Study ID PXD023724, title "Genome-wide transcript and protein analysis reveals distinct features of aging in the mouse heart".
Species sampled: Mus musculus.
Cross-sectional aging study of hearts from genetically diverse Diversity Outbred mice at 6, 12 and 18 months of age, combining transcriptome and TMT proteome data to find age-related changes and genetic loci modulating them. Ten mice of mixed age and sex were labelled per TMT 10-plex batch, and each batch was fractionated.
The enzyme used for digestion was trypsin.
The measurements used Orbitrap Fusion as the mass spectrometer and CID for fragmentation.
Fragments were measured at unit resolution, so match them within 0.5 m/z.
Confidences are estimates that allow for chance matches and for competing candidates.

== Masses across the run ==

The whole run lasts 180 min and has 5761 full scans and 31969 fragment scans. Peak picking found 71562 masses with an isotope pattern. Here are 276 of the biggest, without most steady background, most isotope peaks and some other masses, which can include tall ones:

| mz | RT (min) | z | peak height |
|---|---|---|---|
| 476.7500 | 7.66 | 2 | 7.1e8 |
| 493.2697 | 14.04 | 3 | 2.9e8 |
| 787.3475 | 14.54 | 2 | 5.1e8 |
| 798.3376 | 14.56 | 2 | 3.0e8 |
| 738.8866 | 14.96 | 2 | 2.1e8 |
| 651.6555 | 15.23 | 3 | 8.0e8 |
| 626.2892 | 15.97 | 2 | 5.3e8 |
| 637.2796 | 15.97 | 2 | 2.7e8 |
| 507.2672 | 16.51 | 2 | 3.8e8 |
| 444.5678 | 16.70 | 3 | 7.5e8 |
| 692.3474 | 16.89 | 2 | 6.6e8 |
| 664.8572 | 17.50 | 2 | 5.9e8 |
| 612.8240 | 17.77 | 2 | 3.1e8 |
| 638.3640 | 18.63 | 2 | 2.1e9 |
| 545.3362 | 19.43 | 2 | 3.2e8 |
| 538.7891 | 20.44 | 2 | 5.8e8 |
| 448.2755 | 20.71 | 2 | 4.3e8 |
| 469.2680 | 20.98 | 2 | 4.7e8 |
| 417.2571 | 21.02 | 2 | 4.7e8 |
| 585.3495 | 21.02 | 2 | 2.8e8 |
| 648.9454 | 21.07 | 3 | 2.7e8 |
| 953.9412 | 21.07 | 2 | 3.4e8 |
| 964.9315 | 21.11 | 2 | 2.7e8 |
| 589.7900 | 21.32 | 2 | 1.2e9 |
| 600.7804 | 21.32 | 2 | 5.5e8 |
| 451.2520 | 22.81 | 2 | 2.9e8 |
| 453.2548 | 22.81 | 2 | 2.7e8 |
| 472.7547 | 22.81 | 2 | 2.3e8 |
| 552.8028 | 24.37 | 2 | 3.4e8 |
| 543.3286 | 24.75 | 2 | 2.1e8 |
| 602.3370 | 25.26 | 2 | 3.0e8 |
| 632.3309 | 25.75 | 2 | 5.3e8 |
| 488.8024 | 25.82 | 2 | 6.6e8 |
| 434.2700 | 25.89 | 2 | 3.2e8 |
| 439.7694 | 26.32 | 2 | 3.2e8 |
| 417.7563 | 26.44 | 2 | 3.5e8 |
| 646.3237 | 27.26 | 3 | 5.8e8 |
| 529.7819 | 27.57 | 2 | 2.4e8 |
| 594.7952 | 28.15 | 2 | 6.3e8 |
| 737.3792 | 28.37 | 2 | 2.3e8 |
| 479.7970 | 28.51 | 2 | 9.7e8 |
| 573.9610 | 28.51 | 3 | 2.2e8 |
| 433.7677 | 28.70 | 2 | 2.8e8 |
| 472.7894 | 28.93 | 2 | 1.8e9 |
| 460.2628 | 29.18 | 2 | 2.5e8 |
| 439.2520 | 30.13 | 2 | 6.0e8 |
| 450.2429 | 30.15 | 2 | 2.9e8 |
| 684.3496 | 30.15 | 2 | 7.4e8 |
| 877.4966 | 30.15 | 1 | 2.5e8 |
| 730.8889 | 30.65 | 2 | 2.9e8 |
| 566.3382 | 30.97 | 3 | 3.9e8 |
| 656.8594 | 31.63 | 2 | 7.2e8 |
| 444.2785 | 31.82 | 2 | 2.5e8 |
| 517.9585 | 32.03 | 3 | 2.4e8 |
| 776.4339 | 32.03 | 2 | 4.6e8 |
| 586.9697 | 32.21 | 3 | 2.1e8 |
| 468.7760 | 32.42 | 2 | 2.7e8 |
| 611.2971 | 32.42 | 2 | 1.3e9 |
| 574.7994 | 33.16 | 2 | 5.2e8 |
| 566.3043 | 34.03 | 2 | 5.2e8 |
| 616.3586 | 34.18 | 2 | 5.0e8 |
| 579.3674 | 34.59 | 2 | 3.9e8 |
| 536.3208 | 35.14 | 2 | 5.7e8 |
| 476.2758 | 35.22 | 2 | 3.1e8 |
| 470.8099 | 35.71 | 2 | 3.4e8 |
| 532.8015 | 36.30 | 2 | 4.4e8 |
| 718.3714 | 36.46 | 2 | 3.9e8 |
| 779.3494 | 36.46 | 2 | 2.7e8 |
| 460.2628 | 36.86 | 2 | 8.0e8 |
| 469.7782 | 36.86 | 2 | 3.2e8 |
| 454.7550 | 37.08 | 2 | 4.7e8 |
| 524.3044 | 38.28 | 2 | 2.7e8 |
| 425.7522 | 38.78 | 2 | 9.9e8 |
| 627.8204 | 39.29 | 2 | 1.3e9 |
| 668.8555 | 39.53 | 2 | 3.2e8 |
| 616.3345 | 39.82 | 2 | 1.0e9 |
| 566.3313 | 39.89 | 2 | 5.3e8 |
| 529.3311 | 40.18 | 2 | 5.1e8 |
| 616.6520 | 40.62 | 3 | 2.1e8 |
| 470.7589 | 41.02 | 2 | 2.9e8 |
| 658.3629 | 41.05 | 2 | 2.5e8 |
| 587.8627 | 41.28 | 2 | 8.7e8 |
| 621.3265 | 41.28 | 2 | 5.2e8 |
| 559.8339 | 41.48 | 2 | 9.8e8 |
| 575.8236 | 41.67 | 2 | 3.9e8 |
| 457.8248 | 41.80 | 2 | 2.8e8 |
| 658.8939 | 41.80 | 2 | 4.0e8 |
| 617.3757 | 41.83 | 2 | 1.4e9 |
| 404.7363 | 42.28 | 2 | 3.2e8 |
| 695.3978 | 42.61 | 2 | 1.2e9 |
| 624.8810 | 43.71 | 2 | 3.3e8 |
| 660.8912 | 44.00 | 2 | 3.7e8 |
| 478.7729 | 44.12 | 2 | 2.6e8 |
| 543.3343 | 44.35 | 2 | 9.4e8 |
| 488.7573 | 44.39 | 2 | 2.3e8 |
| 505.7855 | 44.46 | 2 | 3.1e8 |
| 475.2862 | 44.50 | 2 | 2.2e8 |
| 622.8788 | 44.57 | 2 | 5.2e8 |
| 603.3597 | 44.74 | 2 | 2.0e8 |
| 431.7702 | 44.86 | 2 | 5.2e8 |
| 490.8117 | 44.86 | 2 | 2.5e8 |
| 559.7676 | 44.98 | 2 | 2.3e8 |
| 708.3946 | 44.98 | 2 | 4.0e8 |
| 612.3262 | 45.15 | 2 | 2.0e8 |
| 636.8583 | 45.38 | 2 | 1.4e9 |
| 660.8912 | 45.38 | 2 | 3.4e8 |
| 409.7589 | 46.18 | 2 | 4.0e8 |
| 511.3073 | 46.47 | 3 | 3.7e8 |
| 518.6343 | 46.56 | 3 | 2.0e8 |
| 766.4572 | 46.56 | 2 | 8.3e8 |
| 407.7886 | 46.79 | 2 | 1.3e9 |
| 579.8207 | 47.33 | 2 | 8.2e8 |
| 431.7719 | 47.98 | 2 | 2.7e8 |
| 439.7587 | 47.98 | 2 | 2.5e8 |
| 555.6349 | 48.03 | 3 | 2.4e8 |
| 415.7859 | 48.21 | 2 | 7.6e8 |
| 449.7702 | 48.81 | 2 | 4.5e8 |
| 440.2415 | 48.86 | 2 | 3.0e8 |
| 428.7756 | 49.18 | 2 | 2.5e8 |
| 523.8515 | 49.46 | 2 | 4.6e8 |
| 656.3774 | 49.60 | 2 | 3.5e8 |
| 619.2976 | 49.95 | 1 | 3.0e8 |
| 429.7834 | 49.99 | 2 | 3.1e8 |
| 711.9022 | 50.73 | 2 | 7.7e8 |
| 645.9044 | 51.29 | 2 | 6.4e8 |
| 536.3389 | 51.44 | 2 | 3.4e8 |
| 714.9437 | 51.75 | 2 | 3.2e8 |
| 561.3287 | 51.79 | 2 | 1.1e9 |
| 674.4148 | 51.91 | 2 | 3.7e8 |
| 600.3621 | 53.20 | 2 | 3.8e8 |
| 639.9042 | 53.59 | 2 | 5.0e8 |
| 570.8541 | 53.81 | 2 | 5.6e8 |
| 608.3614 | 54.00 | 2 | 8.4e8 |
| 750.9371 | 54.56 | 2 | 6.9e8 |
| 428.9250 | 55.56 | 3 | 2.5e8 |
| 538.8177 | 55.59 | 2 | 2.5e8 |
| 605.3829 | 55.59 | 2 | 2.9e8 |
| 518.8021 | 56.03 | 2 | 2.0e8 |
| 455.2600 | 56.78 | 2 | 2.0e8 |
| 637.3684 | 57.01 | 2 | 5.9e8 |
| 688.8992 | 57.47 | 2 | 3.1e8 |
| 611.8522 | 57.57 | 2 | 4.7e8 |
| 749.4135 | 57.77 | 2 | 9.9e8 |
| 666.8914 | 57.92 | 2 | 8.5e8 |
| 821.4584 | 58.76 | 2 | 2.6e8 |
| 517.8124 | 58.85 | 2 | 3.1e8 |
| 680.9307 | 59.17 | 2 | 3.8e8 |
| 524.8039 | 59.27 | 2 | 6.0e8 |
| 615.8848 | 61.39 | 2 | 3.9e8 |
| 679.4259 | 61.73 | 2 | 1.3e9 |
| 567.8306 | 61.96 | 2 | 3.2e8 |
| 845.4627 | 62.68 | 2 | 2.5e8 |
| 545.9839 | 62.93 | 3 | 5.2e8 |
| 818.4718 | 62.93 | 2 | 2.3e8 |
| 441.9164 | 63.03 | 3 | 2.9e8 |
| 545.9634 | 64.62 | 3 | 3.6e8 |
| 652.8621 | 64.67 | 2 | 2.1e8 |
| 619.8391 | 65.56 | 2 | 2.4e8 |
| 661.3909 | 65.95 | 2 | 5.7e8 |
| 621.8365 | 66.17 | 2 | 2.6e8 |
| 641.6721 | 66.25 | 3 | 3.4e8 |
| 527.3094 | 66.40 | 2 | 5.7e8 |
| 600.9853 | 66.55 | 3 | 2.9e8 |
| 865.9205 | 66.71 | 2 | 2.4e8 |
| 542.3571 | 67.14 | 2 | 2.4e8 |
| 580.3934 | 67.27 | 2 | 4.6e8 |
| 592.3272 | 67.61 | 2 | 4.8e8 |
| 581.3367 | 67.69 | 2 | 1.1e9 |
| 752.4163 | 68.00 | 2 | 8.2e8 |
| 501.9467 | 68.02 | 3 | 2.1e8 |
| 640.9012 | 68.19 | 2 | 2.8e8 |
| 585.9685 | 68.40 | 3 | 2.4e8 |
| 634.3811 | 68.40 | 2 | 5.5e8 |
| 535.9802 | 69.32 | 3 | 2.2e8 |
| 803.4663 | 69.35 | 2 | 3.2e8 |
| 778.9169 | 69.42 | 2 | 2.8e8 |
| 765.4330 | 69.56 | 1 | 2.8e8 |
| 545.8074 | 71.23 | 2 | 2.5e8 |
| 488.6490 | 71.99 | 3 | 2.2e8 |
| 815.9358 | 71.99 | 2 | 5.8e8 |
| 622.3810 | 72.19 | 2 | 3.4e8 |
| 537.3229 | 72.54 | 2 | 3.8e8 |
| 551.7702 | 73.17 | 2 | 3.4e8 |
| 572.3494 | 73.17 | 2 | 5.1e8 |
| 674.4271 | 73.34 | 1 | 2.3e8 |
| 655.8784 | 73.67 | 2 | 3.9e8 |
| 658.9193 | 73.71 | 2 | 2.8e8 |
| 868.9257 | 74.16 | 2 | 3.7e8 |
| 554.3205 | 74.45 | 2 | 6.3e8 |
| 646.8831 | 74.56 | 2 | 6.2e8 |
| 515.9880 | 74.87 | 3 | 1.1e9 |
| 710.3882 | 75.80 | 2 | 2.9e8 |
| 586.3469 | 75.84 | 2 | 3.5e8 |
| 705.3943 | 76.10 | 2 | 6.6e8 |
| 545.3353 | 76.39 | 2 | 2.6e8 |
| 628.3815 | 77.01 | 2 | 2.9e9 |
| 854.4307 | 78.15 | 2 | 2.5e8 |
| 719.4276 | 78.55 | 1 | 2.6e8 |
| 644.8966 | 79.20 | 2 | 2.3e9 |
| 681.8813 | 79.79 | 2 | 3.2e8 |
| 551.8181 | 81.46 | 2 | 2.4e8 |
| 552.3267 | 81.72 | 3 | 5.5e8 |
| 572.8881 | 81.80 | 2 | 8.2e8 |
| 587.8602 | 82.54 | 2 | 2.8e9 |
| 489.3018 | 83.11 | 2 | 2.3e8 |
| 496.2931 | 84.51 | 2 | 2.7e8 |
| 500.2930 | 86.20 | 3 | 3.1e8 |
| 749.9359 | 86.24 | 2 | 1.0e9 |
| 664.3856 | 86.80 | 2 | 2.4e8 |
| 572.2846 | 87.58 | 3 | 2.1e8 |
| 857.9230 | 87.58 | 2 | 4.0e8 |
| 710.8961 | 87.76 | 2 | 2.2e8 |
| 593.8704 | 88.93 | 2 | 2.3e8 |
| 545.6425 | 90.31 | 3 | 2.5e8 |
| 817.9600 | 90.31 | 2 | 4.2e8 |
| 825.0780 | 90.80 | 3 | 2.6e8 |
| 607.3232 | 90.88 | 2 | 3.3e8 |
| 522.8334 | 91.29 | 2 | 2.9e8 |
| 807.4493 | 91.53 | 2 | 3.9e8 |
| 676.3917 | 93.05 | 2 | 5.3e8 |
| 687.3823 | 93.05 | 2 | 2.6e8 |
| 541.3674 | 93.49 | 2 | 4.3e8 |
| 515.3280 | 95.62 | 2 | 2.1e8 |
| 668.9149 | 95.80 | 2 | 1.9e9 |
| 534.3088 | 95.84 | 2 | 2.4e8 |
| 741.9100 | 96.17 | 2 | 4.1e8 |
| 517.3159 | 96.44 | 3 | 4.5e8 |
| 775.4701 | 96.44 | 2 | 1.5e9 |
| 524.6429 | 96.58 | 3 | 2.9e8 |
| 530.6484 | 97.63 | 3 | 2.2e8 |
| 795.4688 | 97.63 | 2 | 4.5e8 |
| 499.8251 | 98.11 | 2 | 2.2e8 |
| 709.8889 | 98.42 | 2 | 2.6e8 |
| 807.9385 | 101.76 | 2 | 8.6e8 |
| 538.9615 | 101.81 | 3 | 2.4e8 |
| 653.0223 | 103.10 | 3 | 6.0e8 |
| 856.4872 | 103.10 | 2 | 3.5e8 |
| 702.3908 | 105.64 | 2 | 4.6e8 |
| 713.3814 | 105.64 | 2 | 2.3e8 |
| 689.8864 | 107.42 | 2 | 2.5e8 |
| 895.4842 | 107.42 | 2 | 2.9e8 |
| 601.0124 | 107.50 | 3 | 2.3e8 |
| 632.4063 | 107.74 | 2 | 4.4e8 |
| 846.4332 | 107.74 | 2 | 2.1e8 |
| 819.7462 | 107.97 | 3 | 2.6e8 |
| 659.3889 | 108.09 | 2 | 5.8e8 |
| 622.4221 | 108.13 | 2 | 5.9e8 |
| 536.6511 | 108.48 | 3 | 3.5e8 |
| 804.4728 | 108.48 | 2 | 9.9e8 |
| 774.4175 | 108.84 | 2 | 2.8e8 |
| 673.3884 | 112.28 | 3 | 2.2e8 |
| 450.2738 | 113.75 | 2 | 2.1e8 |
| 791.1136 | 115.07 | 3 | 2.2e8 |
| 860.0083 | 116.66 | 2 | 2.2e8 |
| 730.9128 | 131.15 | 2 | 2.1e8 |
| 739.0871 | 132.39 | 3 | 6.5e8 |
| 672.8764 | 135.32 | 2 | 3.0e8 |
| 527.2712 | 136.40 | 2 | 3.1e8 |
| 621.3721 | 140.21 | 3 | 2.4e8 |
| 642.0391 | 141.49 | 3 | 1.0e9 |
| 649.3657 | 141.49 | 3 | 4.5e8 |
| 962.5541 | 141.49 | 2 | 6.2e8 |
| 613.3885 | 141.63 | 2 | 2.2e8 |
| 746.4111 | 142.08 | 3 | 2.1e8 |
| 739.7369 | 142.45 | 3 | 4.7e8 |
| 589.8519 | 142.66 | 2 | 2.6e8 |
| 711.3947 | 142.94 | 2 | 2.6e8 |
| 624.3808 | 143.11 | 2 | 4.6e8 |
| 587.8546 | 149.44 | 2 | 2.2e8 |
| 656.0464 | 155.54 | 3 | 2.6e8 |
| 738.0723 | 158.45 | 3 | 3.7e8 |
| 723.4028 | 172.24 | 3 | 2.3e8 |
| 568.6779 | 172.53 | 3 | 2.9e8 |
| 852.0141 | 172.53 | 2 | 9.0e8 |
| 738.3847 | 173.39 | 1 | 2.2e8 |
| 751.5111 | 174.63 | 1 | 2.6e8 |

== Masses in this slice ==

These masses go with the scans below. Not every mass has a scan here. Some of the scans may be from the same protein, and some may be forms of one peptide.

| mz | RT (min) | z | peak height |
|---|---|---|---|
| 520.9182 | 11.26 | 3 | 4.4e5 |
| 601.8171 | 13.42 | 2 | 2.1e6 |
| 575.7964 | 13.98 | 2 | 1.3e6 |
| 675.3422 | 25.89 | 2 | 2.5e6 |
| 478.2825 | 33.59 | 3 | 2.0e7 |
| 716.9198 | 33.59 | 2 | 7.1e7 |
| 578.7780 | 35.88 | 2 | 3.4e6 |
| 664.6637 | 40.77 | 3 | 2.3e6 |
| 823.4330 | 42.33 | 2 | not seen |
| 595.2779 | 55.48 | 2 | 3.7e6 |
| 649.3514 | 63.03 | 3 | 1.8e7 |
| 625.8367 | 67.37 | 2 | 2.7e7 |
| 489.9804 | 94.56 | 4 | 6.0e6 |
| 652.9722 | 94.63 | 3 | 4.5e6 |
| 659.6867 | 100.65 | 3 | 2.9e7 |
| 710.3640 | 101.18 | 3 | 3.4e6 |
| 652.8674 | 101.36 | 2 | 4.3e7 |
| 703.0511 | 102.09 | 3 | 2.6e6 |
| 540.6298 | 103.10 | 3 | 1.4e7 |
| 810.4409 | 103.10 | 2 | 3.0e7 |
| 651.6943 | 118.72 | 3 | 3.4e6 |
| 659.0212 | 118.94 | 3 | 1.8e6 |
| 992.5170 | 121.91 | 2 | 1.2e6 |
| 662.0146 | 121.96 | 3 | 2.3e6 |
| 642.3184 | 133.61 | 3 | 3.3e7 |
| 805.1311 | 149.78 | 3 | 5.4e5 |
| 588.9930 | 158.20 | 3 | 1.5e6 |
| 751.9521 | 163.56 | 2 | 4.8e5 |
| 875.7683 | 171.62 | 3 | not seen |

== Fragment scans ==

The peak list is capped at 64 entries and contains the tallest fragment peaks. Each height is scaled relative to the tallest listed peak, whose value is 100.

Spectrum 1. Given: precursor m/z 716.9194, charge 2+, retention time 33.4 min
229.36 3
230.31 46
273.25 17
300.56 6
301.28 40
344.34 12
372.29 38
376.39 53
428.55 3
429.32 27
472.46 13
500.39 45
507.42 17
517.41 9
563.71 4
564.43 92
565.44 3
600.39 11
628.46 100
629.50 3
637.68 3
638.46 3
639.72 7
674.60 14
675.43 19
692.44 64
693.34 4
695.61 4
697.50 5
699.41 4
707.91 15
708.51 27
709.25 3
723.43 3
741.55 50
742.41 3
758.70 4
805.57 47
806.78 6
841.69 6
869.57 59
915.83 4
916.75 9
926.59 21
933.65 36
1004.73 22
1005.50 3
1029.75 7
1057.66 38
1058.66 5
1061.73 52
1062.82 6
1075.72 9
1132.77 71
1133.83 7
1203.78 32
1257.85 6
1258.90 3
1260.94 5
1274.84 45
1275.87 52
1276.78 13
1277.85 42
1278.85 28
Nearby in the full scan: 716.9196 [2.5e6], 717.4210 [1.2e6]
Assignment: (+229.16)-AAGAQIQGMK(+229.16)
Assignment confidence: secure
Explained peaks: b5+ 628.46, y3+ 564.43, y9+ 1132.77, y4+ 692.44, b7+ 869.57, y1+ 376.39, y8+ 1061.73, b6+ 741.55, y5+ 805.57, b4+ 500.39, b1+ 301.28, b9+ 1057.66, b2+ 372.29, y6+ 933.65, b3+ 429.32, y7+ 1004.73, b8+ 926.59, y4-NH3+ 675.43, a1+ 273.25, y2+ 507.42, precursor-H2O++ 707.91, y4-H2O+ 674.60, a4+ 472.46, a2+ 344.34, a5+ 600.39, a9+ 1029.75, y9+ isotope 1133.83, y8+ isotope 1062.82, a7+ 841.69, b9+ isotope 1058.66, y4+ isotope 693.34, b5+ isotope 629.50, b6+ isotope 742.41, b6-H2O+ 723.43, y3+ isotope 565.44

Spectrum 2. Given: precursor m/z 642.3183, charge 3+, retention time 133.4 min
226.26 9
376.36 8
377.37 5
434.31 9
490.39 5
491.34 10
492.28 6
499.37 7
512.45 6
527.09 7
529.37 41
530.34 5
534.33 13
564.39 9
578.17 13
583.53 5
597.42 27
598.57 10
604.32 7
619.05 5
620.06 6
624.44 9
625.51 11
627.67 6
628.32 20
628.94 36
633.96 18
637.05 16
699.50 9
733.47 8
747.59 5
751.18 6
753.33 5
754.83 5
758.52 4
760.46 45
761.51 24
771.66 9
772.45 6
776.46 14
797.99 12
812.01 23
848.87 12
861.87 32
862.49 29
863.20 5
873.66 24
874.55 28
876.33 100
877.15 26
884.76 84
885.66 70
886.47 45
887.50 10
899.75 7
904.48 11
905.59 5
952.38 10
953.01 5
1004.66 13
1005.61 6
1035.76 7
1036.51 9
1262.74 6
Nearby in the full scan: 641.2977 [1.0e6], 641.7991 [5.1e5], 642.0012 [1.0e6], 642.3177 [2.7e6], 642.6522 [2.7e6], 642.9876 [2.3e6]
Assignment: (+229.16)-GFYYLMQELPQER and a sodium ion in place of a proton (+21.982 Da), position not fixed by the fragments
Assignment confidence: probable
Explained peaks: b12++ 876.33, b4+ 760.46, y4+ 529.37, b3+ 597.42, b5+ 873.66, b4+ isotope 761.51, y6-NH3+ 776.46, b6+ 1004.66, y7-NH3+ 904.48, b3+ isotope 598.57, b2+ 434.31, y5-H2O+ 624.44, y8++ 527.09, b6+ isotope 1005.61, y4+ isotope 530.34, y9++ 583.53, y7-NH3+ isotope 905.59, b10++ 747.59

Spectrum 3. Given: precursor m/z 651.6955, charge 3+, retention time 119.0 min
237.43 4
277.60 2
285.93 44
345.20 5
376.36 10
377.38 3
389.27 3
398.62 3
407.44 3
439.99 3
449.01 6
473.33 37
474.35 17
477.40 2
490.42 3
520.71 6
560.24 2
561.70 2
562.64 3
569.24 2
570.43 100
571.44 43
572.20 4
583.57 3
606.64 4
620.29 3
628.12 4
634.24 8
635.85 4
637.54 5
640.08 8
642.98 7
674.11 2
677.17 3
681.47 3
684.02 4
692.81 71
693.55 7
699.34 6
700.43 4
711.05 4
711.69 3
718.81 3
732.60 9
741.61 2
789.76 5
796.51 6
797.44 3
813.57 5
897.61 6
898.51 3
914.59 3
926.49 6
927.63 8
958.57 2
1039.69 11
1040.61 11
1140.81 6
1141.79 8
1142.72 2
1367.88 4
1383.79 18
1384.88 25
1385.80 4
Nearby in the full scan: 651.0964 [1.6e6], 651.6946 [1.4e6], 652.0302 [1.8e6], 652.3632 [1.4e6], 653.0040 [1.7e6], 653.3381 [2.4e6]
Assignment: (+229.16)-FIFSSDITNEPPK(+229.16)
Assignment confidence: secure
Explained peaks: y3+ 570.43, b10++ 692.81, y3++ 285.93, y3+ isotope 571.44, y2+ 473.33, b10+ 1383.79, b7+ 1039.69, y1+ 376.36, y11++ 732.60, y5-NH3+ 796.51, b8+ 1140.81, b6+ 926.49, y4+ 699.34, b3+ 637.54, y5+ 813.57, b9++ 628.12, y5-NH3+ isotope 797.44, y4-H2O+ 681.47, b2+ 490.42, y6+ 914.59

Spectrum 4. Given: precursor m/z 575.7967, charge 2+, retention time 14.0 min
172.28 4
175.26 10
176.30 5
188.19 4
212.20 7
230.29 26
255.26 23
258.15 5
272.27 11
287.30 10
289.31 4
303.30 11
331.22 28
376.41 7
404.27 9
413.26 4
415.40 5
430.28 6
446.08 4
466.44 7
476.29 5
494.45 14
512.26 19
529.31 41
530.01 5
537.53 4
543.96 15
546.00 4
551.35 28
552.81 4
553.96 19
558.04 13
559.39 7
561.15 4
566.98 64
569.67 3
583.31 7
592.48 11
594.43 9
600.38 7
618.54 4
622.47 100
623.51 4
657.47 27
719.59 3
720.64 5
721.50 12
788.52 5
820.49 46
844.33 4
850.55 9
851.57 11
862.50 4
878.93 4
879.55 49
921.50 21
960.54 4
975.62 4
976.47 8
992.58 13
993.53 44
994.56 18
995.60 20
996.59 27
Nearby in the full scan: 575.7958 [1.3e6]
Assignment: (+229.16)-TYGAPC(+57.02)PR
Assignment confidence: secure
Explained peaks: b4+ 622.47, precursor-H2O++ 566.98, b6+ 879.55, y7+ 820.49, y4+ 529.31, b3+ 551.35, b1+ 331.22, y6+ 657.47, y2-NH3+ 255.26, y4-NH3+ 512.26, b2+ 494.45, y2+ 272.27, a1+ 303.30, a6+ 851.57, y1+ 175.26, a4+ 594.43, b7+ 976.47, y5+ 600.38, y5-NH3+ 583.31, a2+ 466.44, b2-H2O+ 476.29, b4+ isotope 623.51, b5+ 719.59

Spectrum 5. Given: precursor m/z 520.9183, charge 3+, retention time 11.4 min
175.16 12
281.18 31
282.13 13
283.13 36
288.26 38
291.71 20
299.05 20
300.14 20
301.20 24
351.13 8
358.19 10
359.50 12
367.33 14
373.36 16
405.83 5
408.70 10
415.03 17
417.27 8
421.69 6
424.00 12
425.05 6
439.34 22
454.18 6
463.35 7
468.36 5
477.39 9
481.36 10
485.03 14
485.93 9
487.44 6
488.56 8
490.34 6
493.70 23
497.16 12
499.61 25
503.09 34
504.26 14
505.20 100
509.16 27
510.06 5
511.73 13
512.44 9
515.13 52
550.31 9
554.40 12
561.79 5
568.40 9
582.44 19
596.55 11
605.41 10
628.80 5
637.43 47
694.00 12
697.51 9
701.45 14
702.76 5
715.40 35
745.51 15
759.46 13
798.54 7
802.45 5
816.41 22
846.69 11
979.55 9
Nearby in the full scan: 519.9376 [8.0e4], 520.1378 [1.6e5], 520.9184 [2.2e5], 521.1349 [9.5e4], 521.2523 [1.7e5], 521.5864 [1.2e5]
Assignment: (+229.16)-HTNYN(+0.98)M(+15.99)EHIR
Assignment confidence: secure
Explained peaks: precursor-H2O+++ 515.13, b8++ 637.43, y2+ 288.26, y6+ 816.41, b3++ 291.71, b3+ 582.44, b4++ 373.36, b4+ 745.51, b1+ 367.33, y5+ 701.45, y1+ 175.16, b9++ 694.00, y4+ 554.40, y6++ 408.70, y7+ 979.55, y5++ 351.13, y6-H2O+ 798.54, y7++ 490.34, b2+ 468.36

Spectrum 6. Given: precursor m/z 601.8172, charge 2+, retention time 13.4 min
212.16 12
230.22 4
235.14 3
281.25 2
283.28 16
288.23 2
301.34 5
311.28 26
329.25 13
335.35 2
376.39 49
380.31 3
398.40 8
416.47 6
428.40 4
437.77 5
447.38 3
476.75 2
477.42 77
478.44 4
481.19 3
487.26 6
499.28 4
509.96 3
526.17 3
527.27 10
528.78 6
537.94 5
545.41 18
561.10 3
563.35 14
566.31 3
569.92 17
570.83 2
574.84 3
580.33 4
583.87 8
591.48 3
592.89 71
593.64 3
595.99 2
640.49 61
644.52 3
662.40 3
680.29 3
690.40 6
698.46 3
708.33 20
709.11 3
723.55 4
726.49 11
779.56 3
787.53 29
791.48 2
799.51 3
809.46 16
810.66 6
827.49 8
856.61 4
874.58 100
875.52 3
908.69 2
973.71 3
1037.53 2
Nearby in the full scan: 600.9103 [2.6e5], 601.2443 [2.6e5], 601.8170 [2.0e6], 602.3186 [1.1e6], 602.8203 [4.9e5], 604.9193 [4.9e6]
Assignment: AGTVSM(+15.99)YTK(+229.16)
Assignment confidence: secure
Explained peaks: y5+ 874.58, y2+ 477.42, precursor-H2O++ 592.89, y3+ 640.49, y1+ 376.39, y4+ 787.53, b4-H2O+ 311.28, b7-H2O+ 708.33, b6-H2O+ 545.41, b8-H2O+ 809.46, b6+ 563.35, b4+ 329.25, b3-H2O+ 212.16, b7+ 726.49, b5-H2O+ 398.40, b8+ 827.49, y7++ 537.94, b3+ 230.22, y5-H2O+ 856.61, y2+ isotope 478.44, y5+ isotope 875.52, y6+ 973.71, a7+ 698.46, a8+ 799.51

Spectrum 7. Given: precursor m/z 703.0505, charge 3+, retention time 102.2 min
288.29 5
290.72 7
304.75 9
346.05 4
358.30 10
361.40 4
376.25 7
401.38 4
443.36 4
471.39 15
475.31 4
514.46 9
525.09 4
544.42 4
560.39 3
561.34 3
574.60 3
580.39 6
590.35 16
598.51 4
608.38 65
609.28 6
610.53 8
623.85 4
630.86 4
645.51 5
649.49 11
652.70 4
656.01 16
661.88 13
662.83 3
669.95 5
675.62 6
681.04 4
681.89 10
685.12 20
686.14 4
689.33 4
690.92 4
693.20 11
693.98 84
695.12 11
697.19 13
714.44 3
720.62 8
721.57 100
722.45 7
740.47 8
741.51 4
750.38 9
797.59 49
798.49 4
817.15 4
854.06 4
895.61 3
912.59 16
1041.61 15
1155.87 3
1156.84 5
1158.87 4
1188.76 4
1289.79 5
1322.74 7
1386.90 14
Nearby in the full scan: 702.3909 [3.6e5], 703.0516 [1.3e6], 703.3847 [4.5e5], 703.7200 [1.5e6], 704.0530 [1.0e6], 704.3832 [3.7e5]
Assignment: (+229.16)-QLHIPTM(+15.99)EN(+0.98)GPELILR
Assignment confidence: probable
Explained peaks: b4+ 721.57, y12++ 693.98, b3+ 608.38, y7+ 797.59, b9++ 656.01, y8+ 912.59, b2+ 471.39, y9+ 1041.61, y12+ 1386.90, precursor-H2O+++ 697.19, b1+ 358.30, b3++ 304.75, y13++ 750.38, y4+ 514.46, y6+ 740.47, a3+ 580.39, b3+ isotope 609.28, y11+ 1289.79, y2+ 288.29, y11++ 645.51, y10+ 1188.76, b8++ 598.51, b13++ 854.06, y3+ 401.38, y7+ isotope 798.49, a2+ 443.36, b4++ 361.40

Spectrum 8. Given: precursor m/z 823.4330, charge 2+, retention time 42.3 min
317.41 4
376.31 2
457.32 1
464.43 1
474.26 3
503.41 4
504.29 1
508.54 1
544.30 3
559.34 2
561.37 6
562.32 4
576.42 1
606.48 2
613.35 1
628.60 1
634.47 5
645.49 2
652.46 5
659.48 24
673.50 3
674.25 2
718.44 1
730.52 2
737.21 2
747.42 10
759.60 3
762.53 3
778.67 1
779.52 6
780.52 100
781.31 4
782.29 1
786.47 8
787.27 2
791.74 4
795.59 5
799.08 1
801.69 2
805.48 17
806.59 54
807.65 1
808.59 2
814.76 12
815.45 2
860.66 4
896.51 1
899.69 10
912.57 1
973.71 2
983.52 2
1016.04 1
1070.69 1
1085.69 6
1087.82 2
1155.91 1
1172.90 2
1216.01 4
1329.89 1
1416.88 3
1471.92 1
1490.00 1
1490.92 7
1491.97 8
Assignment: (+229.16)-SNQNLLWSGNQR
Assignment confidence: secure
Explained peaks: precursor-H2O++ 814.76, b6+ 899.69, y6+ 747.42, b5+ 786.47, y5+ 561.37, b7+ 1085.69, b1+ 317.41, y7+ 860.66, b4+ 673.50, y4+ 474.26, y6-NH3+ 730.52, b8+ 1172.90, b5+ isotope 787.27

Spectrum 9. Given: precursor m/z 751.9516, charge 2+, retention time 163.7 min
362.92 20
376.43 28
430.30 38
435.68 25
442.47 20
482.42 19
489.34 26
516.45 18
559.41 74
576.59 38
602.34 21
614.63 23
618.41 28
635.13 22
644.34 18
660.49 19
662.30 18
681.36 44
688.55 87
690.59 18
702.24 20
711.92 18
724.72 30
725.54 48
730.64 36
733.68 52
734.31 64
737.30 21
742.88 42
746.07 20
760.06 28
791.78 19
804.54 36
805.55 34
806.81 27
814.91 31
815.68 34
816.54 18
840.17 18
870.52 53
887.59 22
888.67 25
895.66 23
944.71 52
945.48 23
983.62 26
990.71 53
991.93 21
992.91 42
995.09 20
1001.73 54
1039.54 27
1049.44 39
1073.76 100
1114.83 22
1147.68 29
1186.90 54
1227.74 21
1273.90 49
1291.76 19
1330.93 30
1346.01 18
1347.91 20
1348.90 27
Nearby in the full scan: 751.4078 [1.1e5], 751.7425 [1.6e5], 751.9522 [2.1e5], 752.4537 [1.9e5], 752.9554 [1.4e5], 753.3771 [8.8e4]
Assignment: (+229.16)-SLEELSLLLTR
Assignment confidence: secure
Explained peaks: y9+ 1073.76, b4+ 688.55, b3+ 559.41, y10+ 1186.90, b7+ 1001.73, y8+ 944.71, precursor-H2O++ 742.88, b2+ 430.30, y7+ 815.68, b7-H2O+ 983.62, b6+ 888.67, b8+ 1114.83, b9+ 1227.74, a4+ 660.49, y7+ isotope 816.54

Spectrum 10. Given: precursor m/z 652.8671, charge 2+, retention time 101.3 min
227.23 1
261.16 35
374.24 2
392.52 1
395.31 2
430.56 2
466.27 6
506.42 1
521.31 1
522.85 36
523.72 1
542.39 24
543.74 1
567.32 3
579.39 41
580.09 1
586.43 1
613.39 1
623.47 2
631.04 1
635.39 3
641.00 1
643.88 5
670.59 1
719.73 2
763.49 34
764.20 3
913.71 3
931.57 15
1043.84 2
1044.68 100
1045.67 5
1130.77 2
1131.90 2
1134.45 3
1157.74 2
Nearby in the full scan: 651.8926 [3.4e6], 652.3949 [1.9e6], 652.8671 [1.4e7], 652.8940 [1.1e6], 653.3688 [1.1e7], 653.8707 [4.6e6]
Assignment: (+229.16)-YLEQPAILE
Assignment confidence: secure
Explained peaks: b7+ 1044.68, y2+ 261.16, b4+ 763.49, y5+ 542.39, b6+ 931.57, b7+ isotope 1045.67, precursor-H2O++ 643.88, b3+ 635.39, b6-H2O+ 913.71, y3+ 374.24, b8+ 1157.74, b2+ 506.42

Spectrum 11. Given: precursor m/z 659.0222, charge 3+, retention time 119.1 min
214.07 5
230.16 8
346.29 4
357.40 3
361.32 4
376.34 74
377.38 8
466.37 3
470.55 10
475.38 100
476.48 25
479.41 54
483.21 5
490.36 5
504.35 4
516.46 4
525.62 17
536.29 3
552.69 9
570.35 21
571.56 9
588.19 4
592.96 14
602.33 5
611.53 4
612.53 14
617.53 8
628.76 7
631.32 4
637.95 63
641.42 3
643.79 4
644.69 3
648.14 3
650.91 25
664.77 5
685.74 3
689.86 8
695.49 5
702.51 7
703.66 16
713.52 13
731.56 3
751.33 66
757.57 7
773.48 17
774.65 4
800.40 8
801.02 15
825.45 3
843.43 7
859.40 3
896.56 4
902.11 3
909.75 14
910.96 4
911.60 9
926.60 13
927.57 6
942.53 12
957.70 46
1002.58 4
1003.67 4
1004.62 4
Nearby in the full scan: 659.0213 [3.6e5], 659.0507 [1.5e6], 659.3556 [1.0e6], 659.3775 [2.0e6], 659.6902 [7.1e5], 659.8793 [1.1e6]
Relative to scan 3, the neutral mass is about 21.98 Da heavier. Recurring here: that scan's b2+, b6+, y1+ and y3+. Moved by the same mass, divided by the ion's charge: scan 3's b10++ to 703.66.
Assignment: (+229.16)-FIFSSDITNEPPK(+229.16) and a sodium ion in place of a proton (+21.982 Da), position not fixed by the fragments
Assignment confidence: probable
Explained peaks: y1+ 376.34, y3+ 570.35, y7++ 525.62, b10++ 703.66, b6+ 926.60, y9-H2O++ 617.53, b6+ isotope 927.57, b2+ 490.36

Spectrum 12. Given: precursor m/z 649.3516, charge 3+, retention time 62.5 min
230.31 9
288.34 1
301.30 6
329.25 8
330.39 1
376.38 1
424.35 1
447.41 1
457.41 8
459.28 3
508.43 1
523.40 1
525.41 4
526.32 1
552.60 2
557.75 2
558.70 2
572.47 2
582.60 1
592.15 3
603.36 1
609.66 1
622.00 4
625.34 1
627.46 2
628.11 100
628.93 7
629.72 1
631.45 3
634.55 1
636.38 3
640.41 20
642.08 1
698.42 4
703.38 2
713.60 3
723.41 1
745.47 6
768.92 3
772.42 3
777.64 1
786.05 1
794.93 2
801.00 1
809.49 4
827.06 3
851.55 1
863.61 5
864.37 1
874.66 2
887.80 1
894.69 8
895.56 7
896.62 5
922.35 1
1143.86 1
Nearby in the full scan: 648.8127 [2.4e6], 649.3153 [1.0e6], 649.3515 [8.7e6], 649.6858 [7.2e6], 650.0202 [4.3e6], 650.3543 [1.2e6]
Assignment: (+229.16)-VQPIYGGTNEIM(+15.99)K(+229.16) with a sodium ion in place of a proton (+21.982 Da) (unlocalised)
Assignment confidence: probable
Explained peaks: y9++ 640.41, b2+ 457.41, b1+ 329.25, y11++ 745.47, a1+ 301.30, y12++ 809.49, y3+ 636.38, y9-H2O++ 631.45

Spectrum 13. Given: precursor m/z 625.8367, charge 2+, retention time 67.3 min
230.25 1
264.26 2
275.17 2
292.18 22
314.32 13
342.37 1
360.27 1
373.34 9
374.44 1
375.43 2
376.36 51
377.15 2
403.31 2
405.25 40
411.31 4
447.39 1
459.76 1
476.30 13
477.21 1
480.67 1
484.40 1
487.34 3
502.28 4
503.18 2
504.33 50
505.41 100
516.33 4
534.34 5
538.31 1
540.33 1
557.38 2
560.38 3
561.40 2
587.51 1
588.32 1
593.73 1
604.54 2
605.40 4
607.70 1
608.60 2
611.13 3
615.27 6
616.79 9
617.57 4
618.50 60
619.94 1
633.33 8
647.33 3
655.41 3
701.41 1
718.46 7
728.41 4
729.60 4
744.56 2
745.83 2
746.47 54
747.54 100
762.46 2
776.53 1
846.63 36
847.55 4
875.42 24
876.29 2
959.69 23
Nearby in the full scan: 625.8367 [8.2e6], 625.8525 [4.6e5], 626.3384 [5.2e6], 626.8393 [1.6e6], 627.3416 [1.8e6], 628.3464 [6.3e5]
Assignment: MC(+57.02)LVEIEK(+229.16)
Assignment confidence: secure
Explained peaks: y2+ 505.41, y4+ 747.54, y3+ 618.50, b6+ 746.47, y1+ 376.36, b4+ 504.33, b3+ 405.25, y5+ 846.63, b7+ 875.42, y6+ 959.69, b2+ 292.18, a4+ 476.30, precursor-H2O++ 616.79, b5+ 633.33, a6+ 718.46, b5-H2O+ 615.27, b6-H2O+ 728.41, a5+ 605.40, y7++ 560.38, y2-H2O+ 487.34, b7+ isotope 876.29, b2-NH3+ 275.17

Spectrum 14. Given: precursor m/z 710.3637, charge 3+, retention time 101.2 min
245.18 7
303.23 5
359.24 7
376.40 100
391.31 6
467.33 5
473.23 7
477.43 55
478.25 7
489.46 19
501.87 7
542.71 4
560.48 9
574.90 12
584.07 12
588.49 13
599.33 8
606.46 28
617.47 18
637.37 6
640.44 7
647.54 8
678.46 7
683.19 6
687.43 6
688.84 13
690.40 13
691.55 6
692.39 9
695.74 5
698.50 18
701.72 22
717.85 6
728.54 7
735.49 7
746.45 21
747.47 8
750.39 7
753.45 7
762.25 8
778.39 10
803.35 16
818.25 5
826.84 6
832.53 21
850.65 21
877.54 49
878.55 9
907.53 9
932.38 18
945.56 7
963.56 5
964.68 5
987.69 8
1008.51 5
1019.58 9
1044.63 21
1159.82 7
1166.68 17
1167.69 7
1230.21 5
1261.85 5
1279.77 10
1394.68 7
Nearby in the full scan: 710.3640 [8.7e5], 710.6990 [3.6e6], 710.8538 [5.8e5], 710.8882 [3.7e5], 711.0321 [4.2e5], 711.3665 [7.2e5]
Assignment: (+229.16)-GC(+57.02)LSVGESFLDEETK(+229.16)
Assignment confidence: secure
Explained peaks: y1+ 376.40, y2+ 477.43, b14++ 877.54, y3+ 606.46, y5+ 850.65, y5-H2O+ 832.53, b5+ 746.45, b9+ 1166.68, y3-H2O+ 588.49, b9-H2O++ 574.90, b9++ 584.07, b10+ 1279.77, b3+ 560.48, y10++ 692.39, b8+ 1019.58, y8++ 599.33, b5+ isotope 747.47, b4+ 647.54, b11+ 1394.68, y4+ 735.49, b5-H2O+ 728.54, y6-H2O+ 945.56, b9+ isotope 1167.69, b12-H2O++ 753.45, y2+ isotope 478.25, b10++ 640.44, y6+ 963.56

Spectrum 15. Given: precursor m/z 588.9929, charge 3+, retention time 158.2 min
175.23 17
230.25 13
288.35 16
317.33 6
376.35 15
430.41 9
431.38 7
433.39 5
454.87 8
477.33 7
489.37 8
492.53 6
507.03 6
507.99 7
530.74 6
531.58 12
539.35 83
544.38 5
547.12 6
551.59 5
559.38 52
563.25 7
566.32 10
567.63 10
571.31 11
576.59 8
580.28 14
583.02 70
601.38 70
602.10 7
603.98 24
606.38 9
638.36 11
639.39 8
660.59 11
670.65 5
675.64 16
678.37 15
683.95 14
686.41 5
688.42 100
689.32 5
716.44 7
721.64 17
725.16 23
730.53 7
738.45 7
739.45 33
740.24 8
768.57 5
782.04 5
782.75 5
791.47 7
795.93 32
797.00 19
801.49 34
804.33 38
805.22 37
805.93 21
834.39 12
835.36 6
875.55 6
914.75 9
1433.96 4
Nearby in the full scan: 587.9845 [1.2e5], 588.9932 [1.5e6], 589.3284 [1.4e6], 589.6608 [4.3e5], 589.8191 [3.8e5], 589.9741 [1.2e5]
Assignment: (+229.16)-SLEELLLDANQLR plus a sodium ion in place of a proton (+21.982 Da), site not determined
Assignment confidence: probable
Explained peaks: b4+ 688.42, y9++ 539.35, y5+ 601.38, b3+ 559.38, b5+ 801.49, b11++ 739.45, b12++ 795.93, y10++ 603.98, y12++ 725.16, y1+ 175.23, b10++ 675.64, y2+ 288.35, b2+ 430.41, b11-H2O++ 730.53, y6+ 738.45, b1+ 317.33, b4+ isotope 689.32

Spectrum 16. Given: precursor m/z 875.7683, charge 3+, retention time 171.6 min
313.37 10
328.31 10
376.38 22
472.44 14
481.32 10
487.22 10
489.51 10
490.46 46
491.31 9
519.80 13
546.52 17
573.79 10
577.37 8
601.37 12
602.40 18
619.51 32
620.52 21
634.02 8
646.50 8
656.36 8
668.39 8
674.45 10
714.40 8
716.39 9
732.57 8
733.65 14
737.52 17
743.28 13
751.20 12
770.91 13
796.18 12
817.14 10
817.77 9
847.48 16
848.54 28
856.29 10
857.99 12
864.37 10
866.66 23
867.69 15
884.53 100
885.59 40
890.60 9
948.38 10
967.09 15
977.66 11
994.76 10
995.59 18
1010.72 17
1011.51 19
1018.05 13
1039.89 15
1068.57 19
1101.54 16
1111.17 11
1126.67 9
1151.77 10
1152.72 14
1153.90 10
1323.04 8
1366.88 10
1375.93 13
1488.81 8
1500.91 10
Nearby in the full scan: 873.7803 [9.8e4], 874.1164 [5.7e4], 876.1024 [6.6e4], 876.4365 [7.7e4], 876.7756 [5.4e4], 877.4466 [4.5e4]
Assignment: (+229.16)-YAGESFPGIYDAMFDIENK(+229.16)
Assignment confidence: secure
Explained peaks: b6+ 884.53, y2+ 490.46, b6+ isotope 885.59, y3+ 619.51, y1+ 376.38, b17++ 1068.57, y3-NH3+ 602.40, b5+ 737.52, y5+ 847.48, y2-H2O+ 472.44, b12++ 751.20, y6-NH3+ 977.66, y6+ 994.76, b9+ 1151.77, b12+ 1500.91, y2+ isotope 491.31, y4+ 732.57, y9++ 656.36

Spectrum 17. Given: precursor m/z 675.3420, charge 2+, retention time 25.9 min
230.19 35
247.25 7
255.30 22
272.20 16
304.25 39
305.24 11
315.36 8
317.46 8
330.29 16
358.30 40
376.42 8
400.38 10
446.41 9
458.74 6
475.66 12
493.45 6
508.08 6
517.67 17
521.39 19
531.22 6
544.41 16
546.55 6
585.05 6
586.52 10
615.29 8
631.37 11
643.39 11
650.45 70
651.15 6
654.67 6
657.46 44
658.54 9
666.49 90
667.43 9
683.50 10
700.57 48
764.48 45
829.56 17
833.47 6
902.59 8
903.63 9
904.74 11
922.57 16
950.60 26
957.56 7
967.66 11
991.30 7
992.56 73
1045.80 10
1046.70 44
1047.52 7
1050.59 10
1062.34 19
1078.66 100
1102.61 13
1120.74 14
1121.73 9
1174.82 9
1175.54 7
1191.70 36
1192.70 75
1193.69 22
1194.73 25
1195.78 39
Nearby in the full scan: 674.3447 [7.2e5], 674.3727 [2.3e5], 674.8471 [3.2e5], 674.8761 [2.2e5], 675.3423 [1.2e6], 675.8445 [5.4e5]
Assignment: (+229.16)-QYENWQPR
Assignment confidence: secure
Explained peaks: b6+ 1078.66, precursor-H2O++ 666.49, y7+ 992.56, b3+ 650.45, y5+ 700.57, b4+ 764.48, b1+ 358.30, b5+ 950.60, y2-NH3+ 255.30, b2+ 521.39, y6+ 829.56, a5+ 922.57, a1+ 330.29, y2+ 272.20, y3+ 400.38, y4+ 586.52, y5-NH3+ 683.50, a6+ 1050.59, b7+ 1175.54, a2+ 493.45

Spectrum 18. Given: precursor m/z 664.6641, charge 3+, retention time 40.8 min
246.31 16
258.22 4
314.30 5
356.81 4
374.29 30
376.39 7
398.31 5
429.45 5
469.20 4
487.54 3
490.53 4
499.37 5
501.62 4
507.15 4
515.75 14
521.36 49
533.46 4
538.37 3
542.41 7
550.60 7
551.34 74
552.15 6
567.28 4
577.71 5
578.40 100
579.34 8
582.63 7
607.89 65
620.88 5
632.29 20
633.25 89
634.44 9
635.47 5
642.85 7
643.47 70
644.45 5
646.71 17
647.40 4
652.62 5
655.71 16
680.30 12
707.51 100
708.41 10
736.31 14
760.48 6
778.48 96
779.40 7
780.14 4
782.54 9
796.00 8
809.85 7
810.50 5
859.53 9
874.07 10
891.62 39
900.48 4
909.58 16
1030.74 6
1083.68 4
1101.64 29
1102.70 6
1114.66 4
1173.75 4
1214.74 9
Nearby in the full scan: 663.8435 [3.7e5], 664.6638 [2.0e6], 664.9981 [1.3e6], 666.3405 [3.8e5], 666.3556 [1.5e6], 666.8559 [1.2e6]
Assignment: (+229.16)-AQGM(+15.99)PEGGGALAEGFQAR
Assignment confidence: secure
Explained peaks: y5+ 578.40, y6+ 707.51, y7+ 778.48, b10++ 551.34, b12++ 643.47, b11++ 607.89, y4+ 521.36, y8+ 891.62, y3+ 374.29, b10+ 1101.64, y13++ 632.29, y2+ 246.31, b17++ 909.58, b9++ 515.75, b14++ 736.31, y14++ 680.30, b16++ 874.07, y6+ isotope 708.41, y16++ 782.54, b6+ 859.53, b11+ 1214.74, y5+ isotope 579.34, y7+ isotope 779.40, b10-H2O++ 542.41, y7-H2O+ 760.48, b10+ isotope 1102.70, b2+ 429.45, b10-H2O+ 1083.68

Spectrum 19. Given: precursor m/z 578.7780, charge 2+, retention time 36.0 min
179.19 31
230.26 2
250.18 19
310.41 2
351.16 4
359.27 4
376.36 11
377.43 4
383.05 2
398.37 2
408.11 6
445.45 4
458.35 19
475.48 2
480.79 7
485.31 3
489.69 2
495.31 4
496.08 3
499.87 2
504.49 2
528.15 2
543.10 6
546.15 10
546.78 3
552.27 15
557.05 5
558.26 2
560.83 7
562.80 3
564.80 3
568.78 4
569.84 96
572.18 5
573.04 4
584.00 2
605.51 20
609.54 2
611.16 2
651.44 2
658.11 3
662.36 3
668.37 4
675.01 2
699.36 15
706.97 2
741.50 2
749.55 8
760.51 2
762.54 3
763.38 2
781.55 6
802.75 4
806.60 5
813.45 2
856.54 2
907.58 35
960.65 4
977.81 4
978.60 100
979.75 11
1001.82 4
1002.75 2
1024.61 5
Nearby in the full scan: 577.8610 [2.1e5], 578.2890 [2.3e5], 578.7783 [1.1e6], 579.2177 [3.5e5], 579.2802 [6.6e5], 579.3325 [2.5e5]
Assignment: (+229.16)-EVFGSGTAC(+57.02)
Assignment confidence: secure
Explained peaks: b8+ 978.60, precursor-H2O++ 569.84, b7+ 907.58, y1+ 179.19, b3+ 605.51, b2+ 458.35, y2+ 250.18, y6+ 552.27, y7+ 699.36, b8+ isotope 979.75, b5+ 749.55, b6+ 806.60, b8-H2O+ 960.65, y3+ 351.16, b1+ 359.27, y5+ 495.31, b4+ 662.36

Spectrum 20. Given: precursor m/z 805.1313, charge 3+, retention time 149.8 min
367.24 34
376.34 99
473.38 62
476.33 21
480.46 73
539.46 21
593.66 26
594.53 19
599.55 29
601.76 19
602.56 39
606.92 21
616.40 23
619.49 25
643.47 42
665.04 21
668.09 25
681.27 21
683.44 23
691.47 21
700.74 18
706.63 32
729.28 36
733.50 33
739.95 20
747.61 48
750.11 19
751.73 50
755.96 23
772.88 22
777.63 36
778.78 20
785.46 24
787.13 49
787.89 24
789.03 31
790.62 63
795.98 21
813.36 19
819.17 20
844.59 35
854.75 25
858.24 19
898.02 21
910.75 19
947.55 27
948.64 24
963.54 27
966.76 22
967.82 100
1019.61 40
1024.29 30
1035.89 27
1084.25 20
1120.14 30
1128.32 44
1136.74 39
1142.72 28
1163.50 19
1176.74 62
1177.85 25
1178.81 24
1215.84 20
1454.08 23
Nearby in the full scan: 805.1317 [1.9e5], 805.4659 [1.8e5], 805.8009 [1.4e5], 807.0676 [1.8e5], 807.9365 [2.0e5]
Assignment: (+229.16)-HILLAVANDEELNQLLK(+229.16) plus a sodium ion in place of a proton (+21.982 Da), site not determined
Assignment confidence: probable
Explained peaks: y15++ 967.82, y1+ 376.34, b2+ 480.46, b9+ 1176.74, b16++ 1019.61, y3+ 602.56, b11++ 729.28, b5+ 777.63, y5+ 844.59, b1+ 367.24, b4+ 706.63, y16++ 1024.29, b7+ 947.55, y13++ 854.75, y9-H2O++ 668.09, b9+ isotope 1177.85, y8++ 619.49, b12++ 785.46, y12++ 819.17, b5+ isotope 778.78

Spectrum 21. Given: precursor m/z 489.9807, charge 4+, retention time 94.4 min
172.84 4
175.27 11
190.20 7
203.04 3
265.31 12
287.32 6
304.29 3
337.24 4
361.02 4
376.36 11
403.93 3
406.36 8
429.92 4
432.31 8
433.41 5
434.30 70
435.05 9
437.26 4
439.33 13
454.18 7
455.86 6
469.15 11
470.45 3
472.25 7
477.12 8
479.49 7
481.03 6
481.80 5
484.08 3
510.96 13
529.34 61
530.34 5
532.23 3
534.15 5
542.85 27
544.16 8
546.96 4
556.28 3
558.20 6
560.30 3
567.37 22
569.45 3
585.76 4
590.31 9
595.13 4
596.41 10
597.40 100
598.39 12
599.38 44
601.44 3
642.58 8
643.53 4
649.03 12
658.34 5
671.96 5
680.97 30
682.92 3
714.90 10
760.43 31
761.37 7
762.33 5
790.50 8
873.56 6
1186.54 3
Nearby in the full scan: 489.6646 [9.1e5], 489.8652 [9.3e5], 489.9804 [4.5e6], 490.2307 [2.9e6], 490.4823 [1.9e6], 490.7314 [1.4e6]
Relative to scan 2, this peptide measures about 31.96 Da heavier. Recurring here: that scan's b2+, b3+, b4+, b5+ and y4+. Moved by the same mass, divided by the ion's charge: scan 2's y8++ to 542.85, y9++ to 599.38.
Assignment: (+229.16)-GFYYLM(+15.99)QELPQER + a calcium ion in place of two protons (+37.947 Da) (site open)
Assignment confidence: probable
Explained peaks: b3+ 597.40, b2+ 434.30, y4+ 529.34, y9++ 599.38, b4+ 760.43, y10++ 680.97, y8++ 542.85, b6++ 510.96, y4++ 265.31, b3+ isotope 598.39, y7++ 469.15, y1+ 175.27, b9++ 714.90, y9-H2O++ 590.31, a2+ 406.36, y3+ 432.31, b4+ isotope 761.37, b5+ 873.56, b1+ 287.32, y4+ isotope 530.34, b8++ 658.34, y2+ 304.29, a3+ 569.45

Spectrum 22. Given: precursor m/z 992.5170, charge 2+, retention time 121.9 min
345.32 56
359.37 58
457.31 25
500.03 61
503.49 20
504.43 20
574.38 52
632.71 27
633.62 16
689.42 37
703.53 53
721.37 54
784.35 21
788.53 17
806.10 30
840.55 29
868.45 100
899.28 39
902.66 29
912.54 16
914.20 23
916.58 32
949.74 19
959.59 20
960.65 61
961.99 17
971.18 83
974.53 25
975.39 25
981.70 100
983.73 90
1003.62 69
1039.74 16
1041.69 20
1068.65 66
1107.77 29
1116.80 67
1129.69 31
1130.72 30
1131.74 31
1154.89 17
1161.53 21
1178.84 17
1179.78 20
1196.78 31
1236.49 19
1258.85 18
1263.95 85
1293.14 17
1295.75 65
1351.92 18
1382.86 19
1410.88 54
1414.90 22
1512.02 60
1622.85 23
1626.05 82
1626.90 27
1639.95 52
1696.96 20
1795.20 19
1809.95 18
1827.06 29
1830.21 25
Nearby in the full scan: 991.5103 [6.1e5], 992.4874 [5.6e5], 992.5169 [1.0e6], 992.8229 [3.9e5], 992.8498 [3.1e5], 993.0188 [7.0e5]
Assignment: (+229.16)-DQTFFLSQVSQDALR
Assignment confidence: secure
Explained peaks: b5+ 868.45, b6+ 981.70, precursor-H2O++ 983.73, y11+ 1263.95, b12+ 1626.05, y9+ 1003.62, y10+ 1116.80, b7+ 1068.65, b9+ 1295.75, y13+ 1512.02, y3+ 359.37, b1+ 345.32, y12+ 1410.88, b4+ 721.37, b4-H2O+ 703.53, b3+ 574.38, y14+ 1639.95, y6+ 689.42, y8+ 916.58, b8+ 1196.78, a5+ 840.55, y11++ 632.71, b12+ isotope 1626.90, y4-NH3+ 457.31, y14-NH3+ 1622.85, b8-NH3+ 1179.78, b13+ 1696.96, b10+ 1382.86, b14+ 1809.95, y7+ 788.53

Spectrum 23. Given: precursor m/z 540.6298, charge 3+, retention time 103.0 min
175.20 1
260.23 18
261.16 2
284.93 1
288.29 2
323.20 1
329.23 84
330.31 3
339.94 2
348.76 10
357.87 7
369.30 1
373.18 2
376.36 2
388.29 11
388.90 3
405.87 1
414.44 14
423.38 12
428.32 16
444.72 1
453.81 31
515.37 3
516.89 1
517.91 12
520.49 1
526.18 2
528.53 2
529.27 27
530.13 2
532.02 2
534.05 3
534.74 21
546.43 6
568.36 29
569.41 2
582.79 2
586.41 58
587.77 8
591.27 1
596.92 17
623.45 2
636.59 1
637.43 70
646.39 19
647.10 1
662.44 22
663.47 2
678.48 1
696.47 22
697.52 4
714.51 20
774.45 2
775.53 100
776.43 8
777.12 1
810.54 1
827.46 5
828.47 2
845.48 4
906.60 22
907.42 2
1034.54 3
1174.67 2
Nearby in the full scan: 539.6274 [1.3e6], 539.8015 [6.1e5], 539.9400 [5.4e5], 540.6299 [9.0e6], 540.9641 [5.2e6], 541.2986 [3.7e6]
Assignment: (+229.16)-VADFIMQGTVPGR
Assignment confidence: secure
Explained peaks: b5+ 775.53, y3+ 329.23, b10-H2O++ or y12-H2O++ 637.43, y6+ 586.41, b6++ 453.81, y6-H2O+ 568.36, y5+ 529.27, b6+ 906.60, y7-H2O+ 696.47, b4+ 662.44, precursor-H2O+++ 534.74, y7+ or b12-H2O++ 714.51, y12++ or b10++ 646.39, b9++ 596.92, y4+ 428.32, y8-H2O++ 414.44, y8++ 423.38, b7++ 517.91, b5++ 388.29, y7-H2O++ 348.76, b5+ isotope 776.43, b9-H2O++ 587.77, y7++ 357.87, b8++ 546.43, y8-H2O+ 827.46, y8+ 845.48, y7-H2O+ isotope 697.52, b7+ 1034.54, b3+ 515.37, y5+ isotope 530.13, b6+ isotope 907.42, b9-H2O+ 1174.67, b4+ isotope 663.47, y6-H2O+ isotope 569.41

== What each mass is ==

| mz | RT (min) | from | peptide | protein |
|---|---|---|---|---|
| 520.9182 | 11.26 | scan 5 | (+229.16)-HTNYN(+0.98)M(+15.99)EHIR | Actn1 |
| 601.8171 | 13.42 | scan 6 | AGTVSM(+15.99)YTK(+229.16) | Nnt |
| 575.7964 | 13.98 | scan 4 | (+229.16)-TYGAPC(+57.02)PR | Tnks1bp1 |
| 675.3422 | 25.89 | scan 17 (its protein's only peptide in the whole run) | (+229.16)-QYENWQPR | Rptor (rests on one peptide) |
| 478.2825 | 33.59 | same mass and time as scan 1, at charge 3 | (+229.16)-AAGAQIQGMK(+229.16) | Nnt |
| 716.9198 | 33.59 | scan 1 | (+229.16)-AAGAQIQGMK(+229.16) | Nnt |
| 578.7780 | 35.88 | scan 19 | (+229.16)-EVFGSGTAC(+57.02) | Bcat2 |
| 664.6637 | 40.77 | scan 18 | (+229.16)-AQGM(+15.99)PEGGGALAEGFQAR | Mfn1 |
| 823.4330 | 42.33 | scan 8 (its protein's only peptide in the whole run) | (+229.16)-SNQNLLWSGNQR | Igkv8-16 (rests on one peptide) |
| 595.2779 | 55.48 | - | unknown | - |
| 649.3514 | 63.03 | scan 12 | (+229.16)-VQPIYGGTNEIM(+15.99)K(+229.16) with a sodium ion in place of a proton (+21.982 Da); the site is not settled | Acadl |
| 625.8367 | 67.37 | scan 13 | MC(+57.02)LVEIEK(+229.16) | Ndufs1 |
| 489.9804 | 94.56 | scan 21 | (+229.16)-GFYYLM(+15.99)QELPQER with a calcium ion in place of two protons (+37.947 Da) (unlocalised) | Acadl |
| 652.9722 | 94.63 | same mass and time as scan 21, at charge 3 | (+229.16)-GFYYLM(+15.99)QELPQER plus a calcium ion in place of two protons (+37.947 Da), site not determined | Acadl |
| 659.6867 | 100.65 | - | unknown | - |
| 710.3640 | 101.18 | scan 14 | (+229.16)-GC(+57.02)LSVGESFLDEETK(+229.16) | Ttn |
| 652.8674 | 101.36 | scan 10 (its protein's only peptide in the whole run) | (+229.16)-YLEQPAILE | Atp2a2 (rests on one peptide) |
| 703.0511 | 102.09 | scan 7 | (+229.16)-QLHIPTM(+15.99)EN(+0.98)GPELILR | Bcat2 |
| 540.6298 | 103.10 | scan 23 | (+229.16)-VADFIMQGTVPGR | Mylk3 |
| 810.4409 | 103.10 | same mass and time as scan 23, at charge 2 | (+229.16)-VADFIMQGTVPGR | Mylk3 |
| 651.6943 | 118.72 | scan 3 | (+229.16)-FIFSSDITNEPPK(+229.16) | Ttn |
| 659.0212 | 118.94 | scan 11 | (+229.16)-FIFSSDITNEPPK(+229.16) with a sodium ion in place of a proton (+21.982 Da) (unlocalised) | Ttn |
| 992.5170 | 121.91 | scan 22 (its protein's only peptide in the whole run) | (+229.16)-DQTFFLSQVSQDALR | Trmu (rests on one peptide) |
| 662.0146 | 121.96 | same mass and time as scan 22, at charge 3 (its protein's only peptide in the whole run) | (+229.16)-DQTFFLSQVSQDALR | Trmu (rests on one peptide) |
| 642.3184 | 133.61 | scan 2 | (+229.16)-GFYYLMQELPQER plus a sodium ion in place of a proton (+21.982 Da), site not determined | Acadl |
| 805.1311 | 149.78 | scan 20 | (+229.16)-HILLAVANDEELNQLLK(+229.16) and a sodium ion in place of a proton (+21.982 Da), position not fixed by the fragments | Macroh2a1 (or a close relative) |
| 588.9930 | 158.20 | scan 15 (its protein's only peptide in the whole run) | (+229.16)-SLEELLLDANQLR plus a sodium ion in place of a proton (+21.982 Da), site not determined | Scrib (or a close relative) (rests on one peptide) |
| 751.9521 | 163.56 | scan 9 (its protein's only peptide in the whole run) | (+229.16)-SLEELSLLLTR | Plekha7 (rests on one peptide) |
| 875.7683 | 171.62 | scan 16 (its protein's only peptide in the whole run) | (+229.16)-YAGESFPGIYDAMFDIENK(+229.16) | Naalad2 (rests on one peptide) |

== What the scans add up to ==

- Scans 1 and 6: 2 peptides of NAD(P) transhydrogenase, mitochondrial (Nnt, Q61941). These scans cover residues 108-117 and 463-471 of its 1086 residues.
- Scans 2, 12 and 21: 2 peptides of Long-chain specific acyl-CoA dehydrogenase, mitochondrial (Acadl, P51174). These scans cover residues 280-292 and 407-419 of its 430 residues.
- Scans 3, 11 and 14: 2 peptides of Isoform 3 of Titin (Ttn, A2ASS6-3). These scans cover residues 3644-3658 and 4103-4115 of its 5508 residues.
- Scans 7 and 19: 2 peptides of Branched-chain-amino-acid aminotransferase, mitochondrial (Bcat2, O35855). These scans cover residues 335-343 and 357-372 of its 393 residues.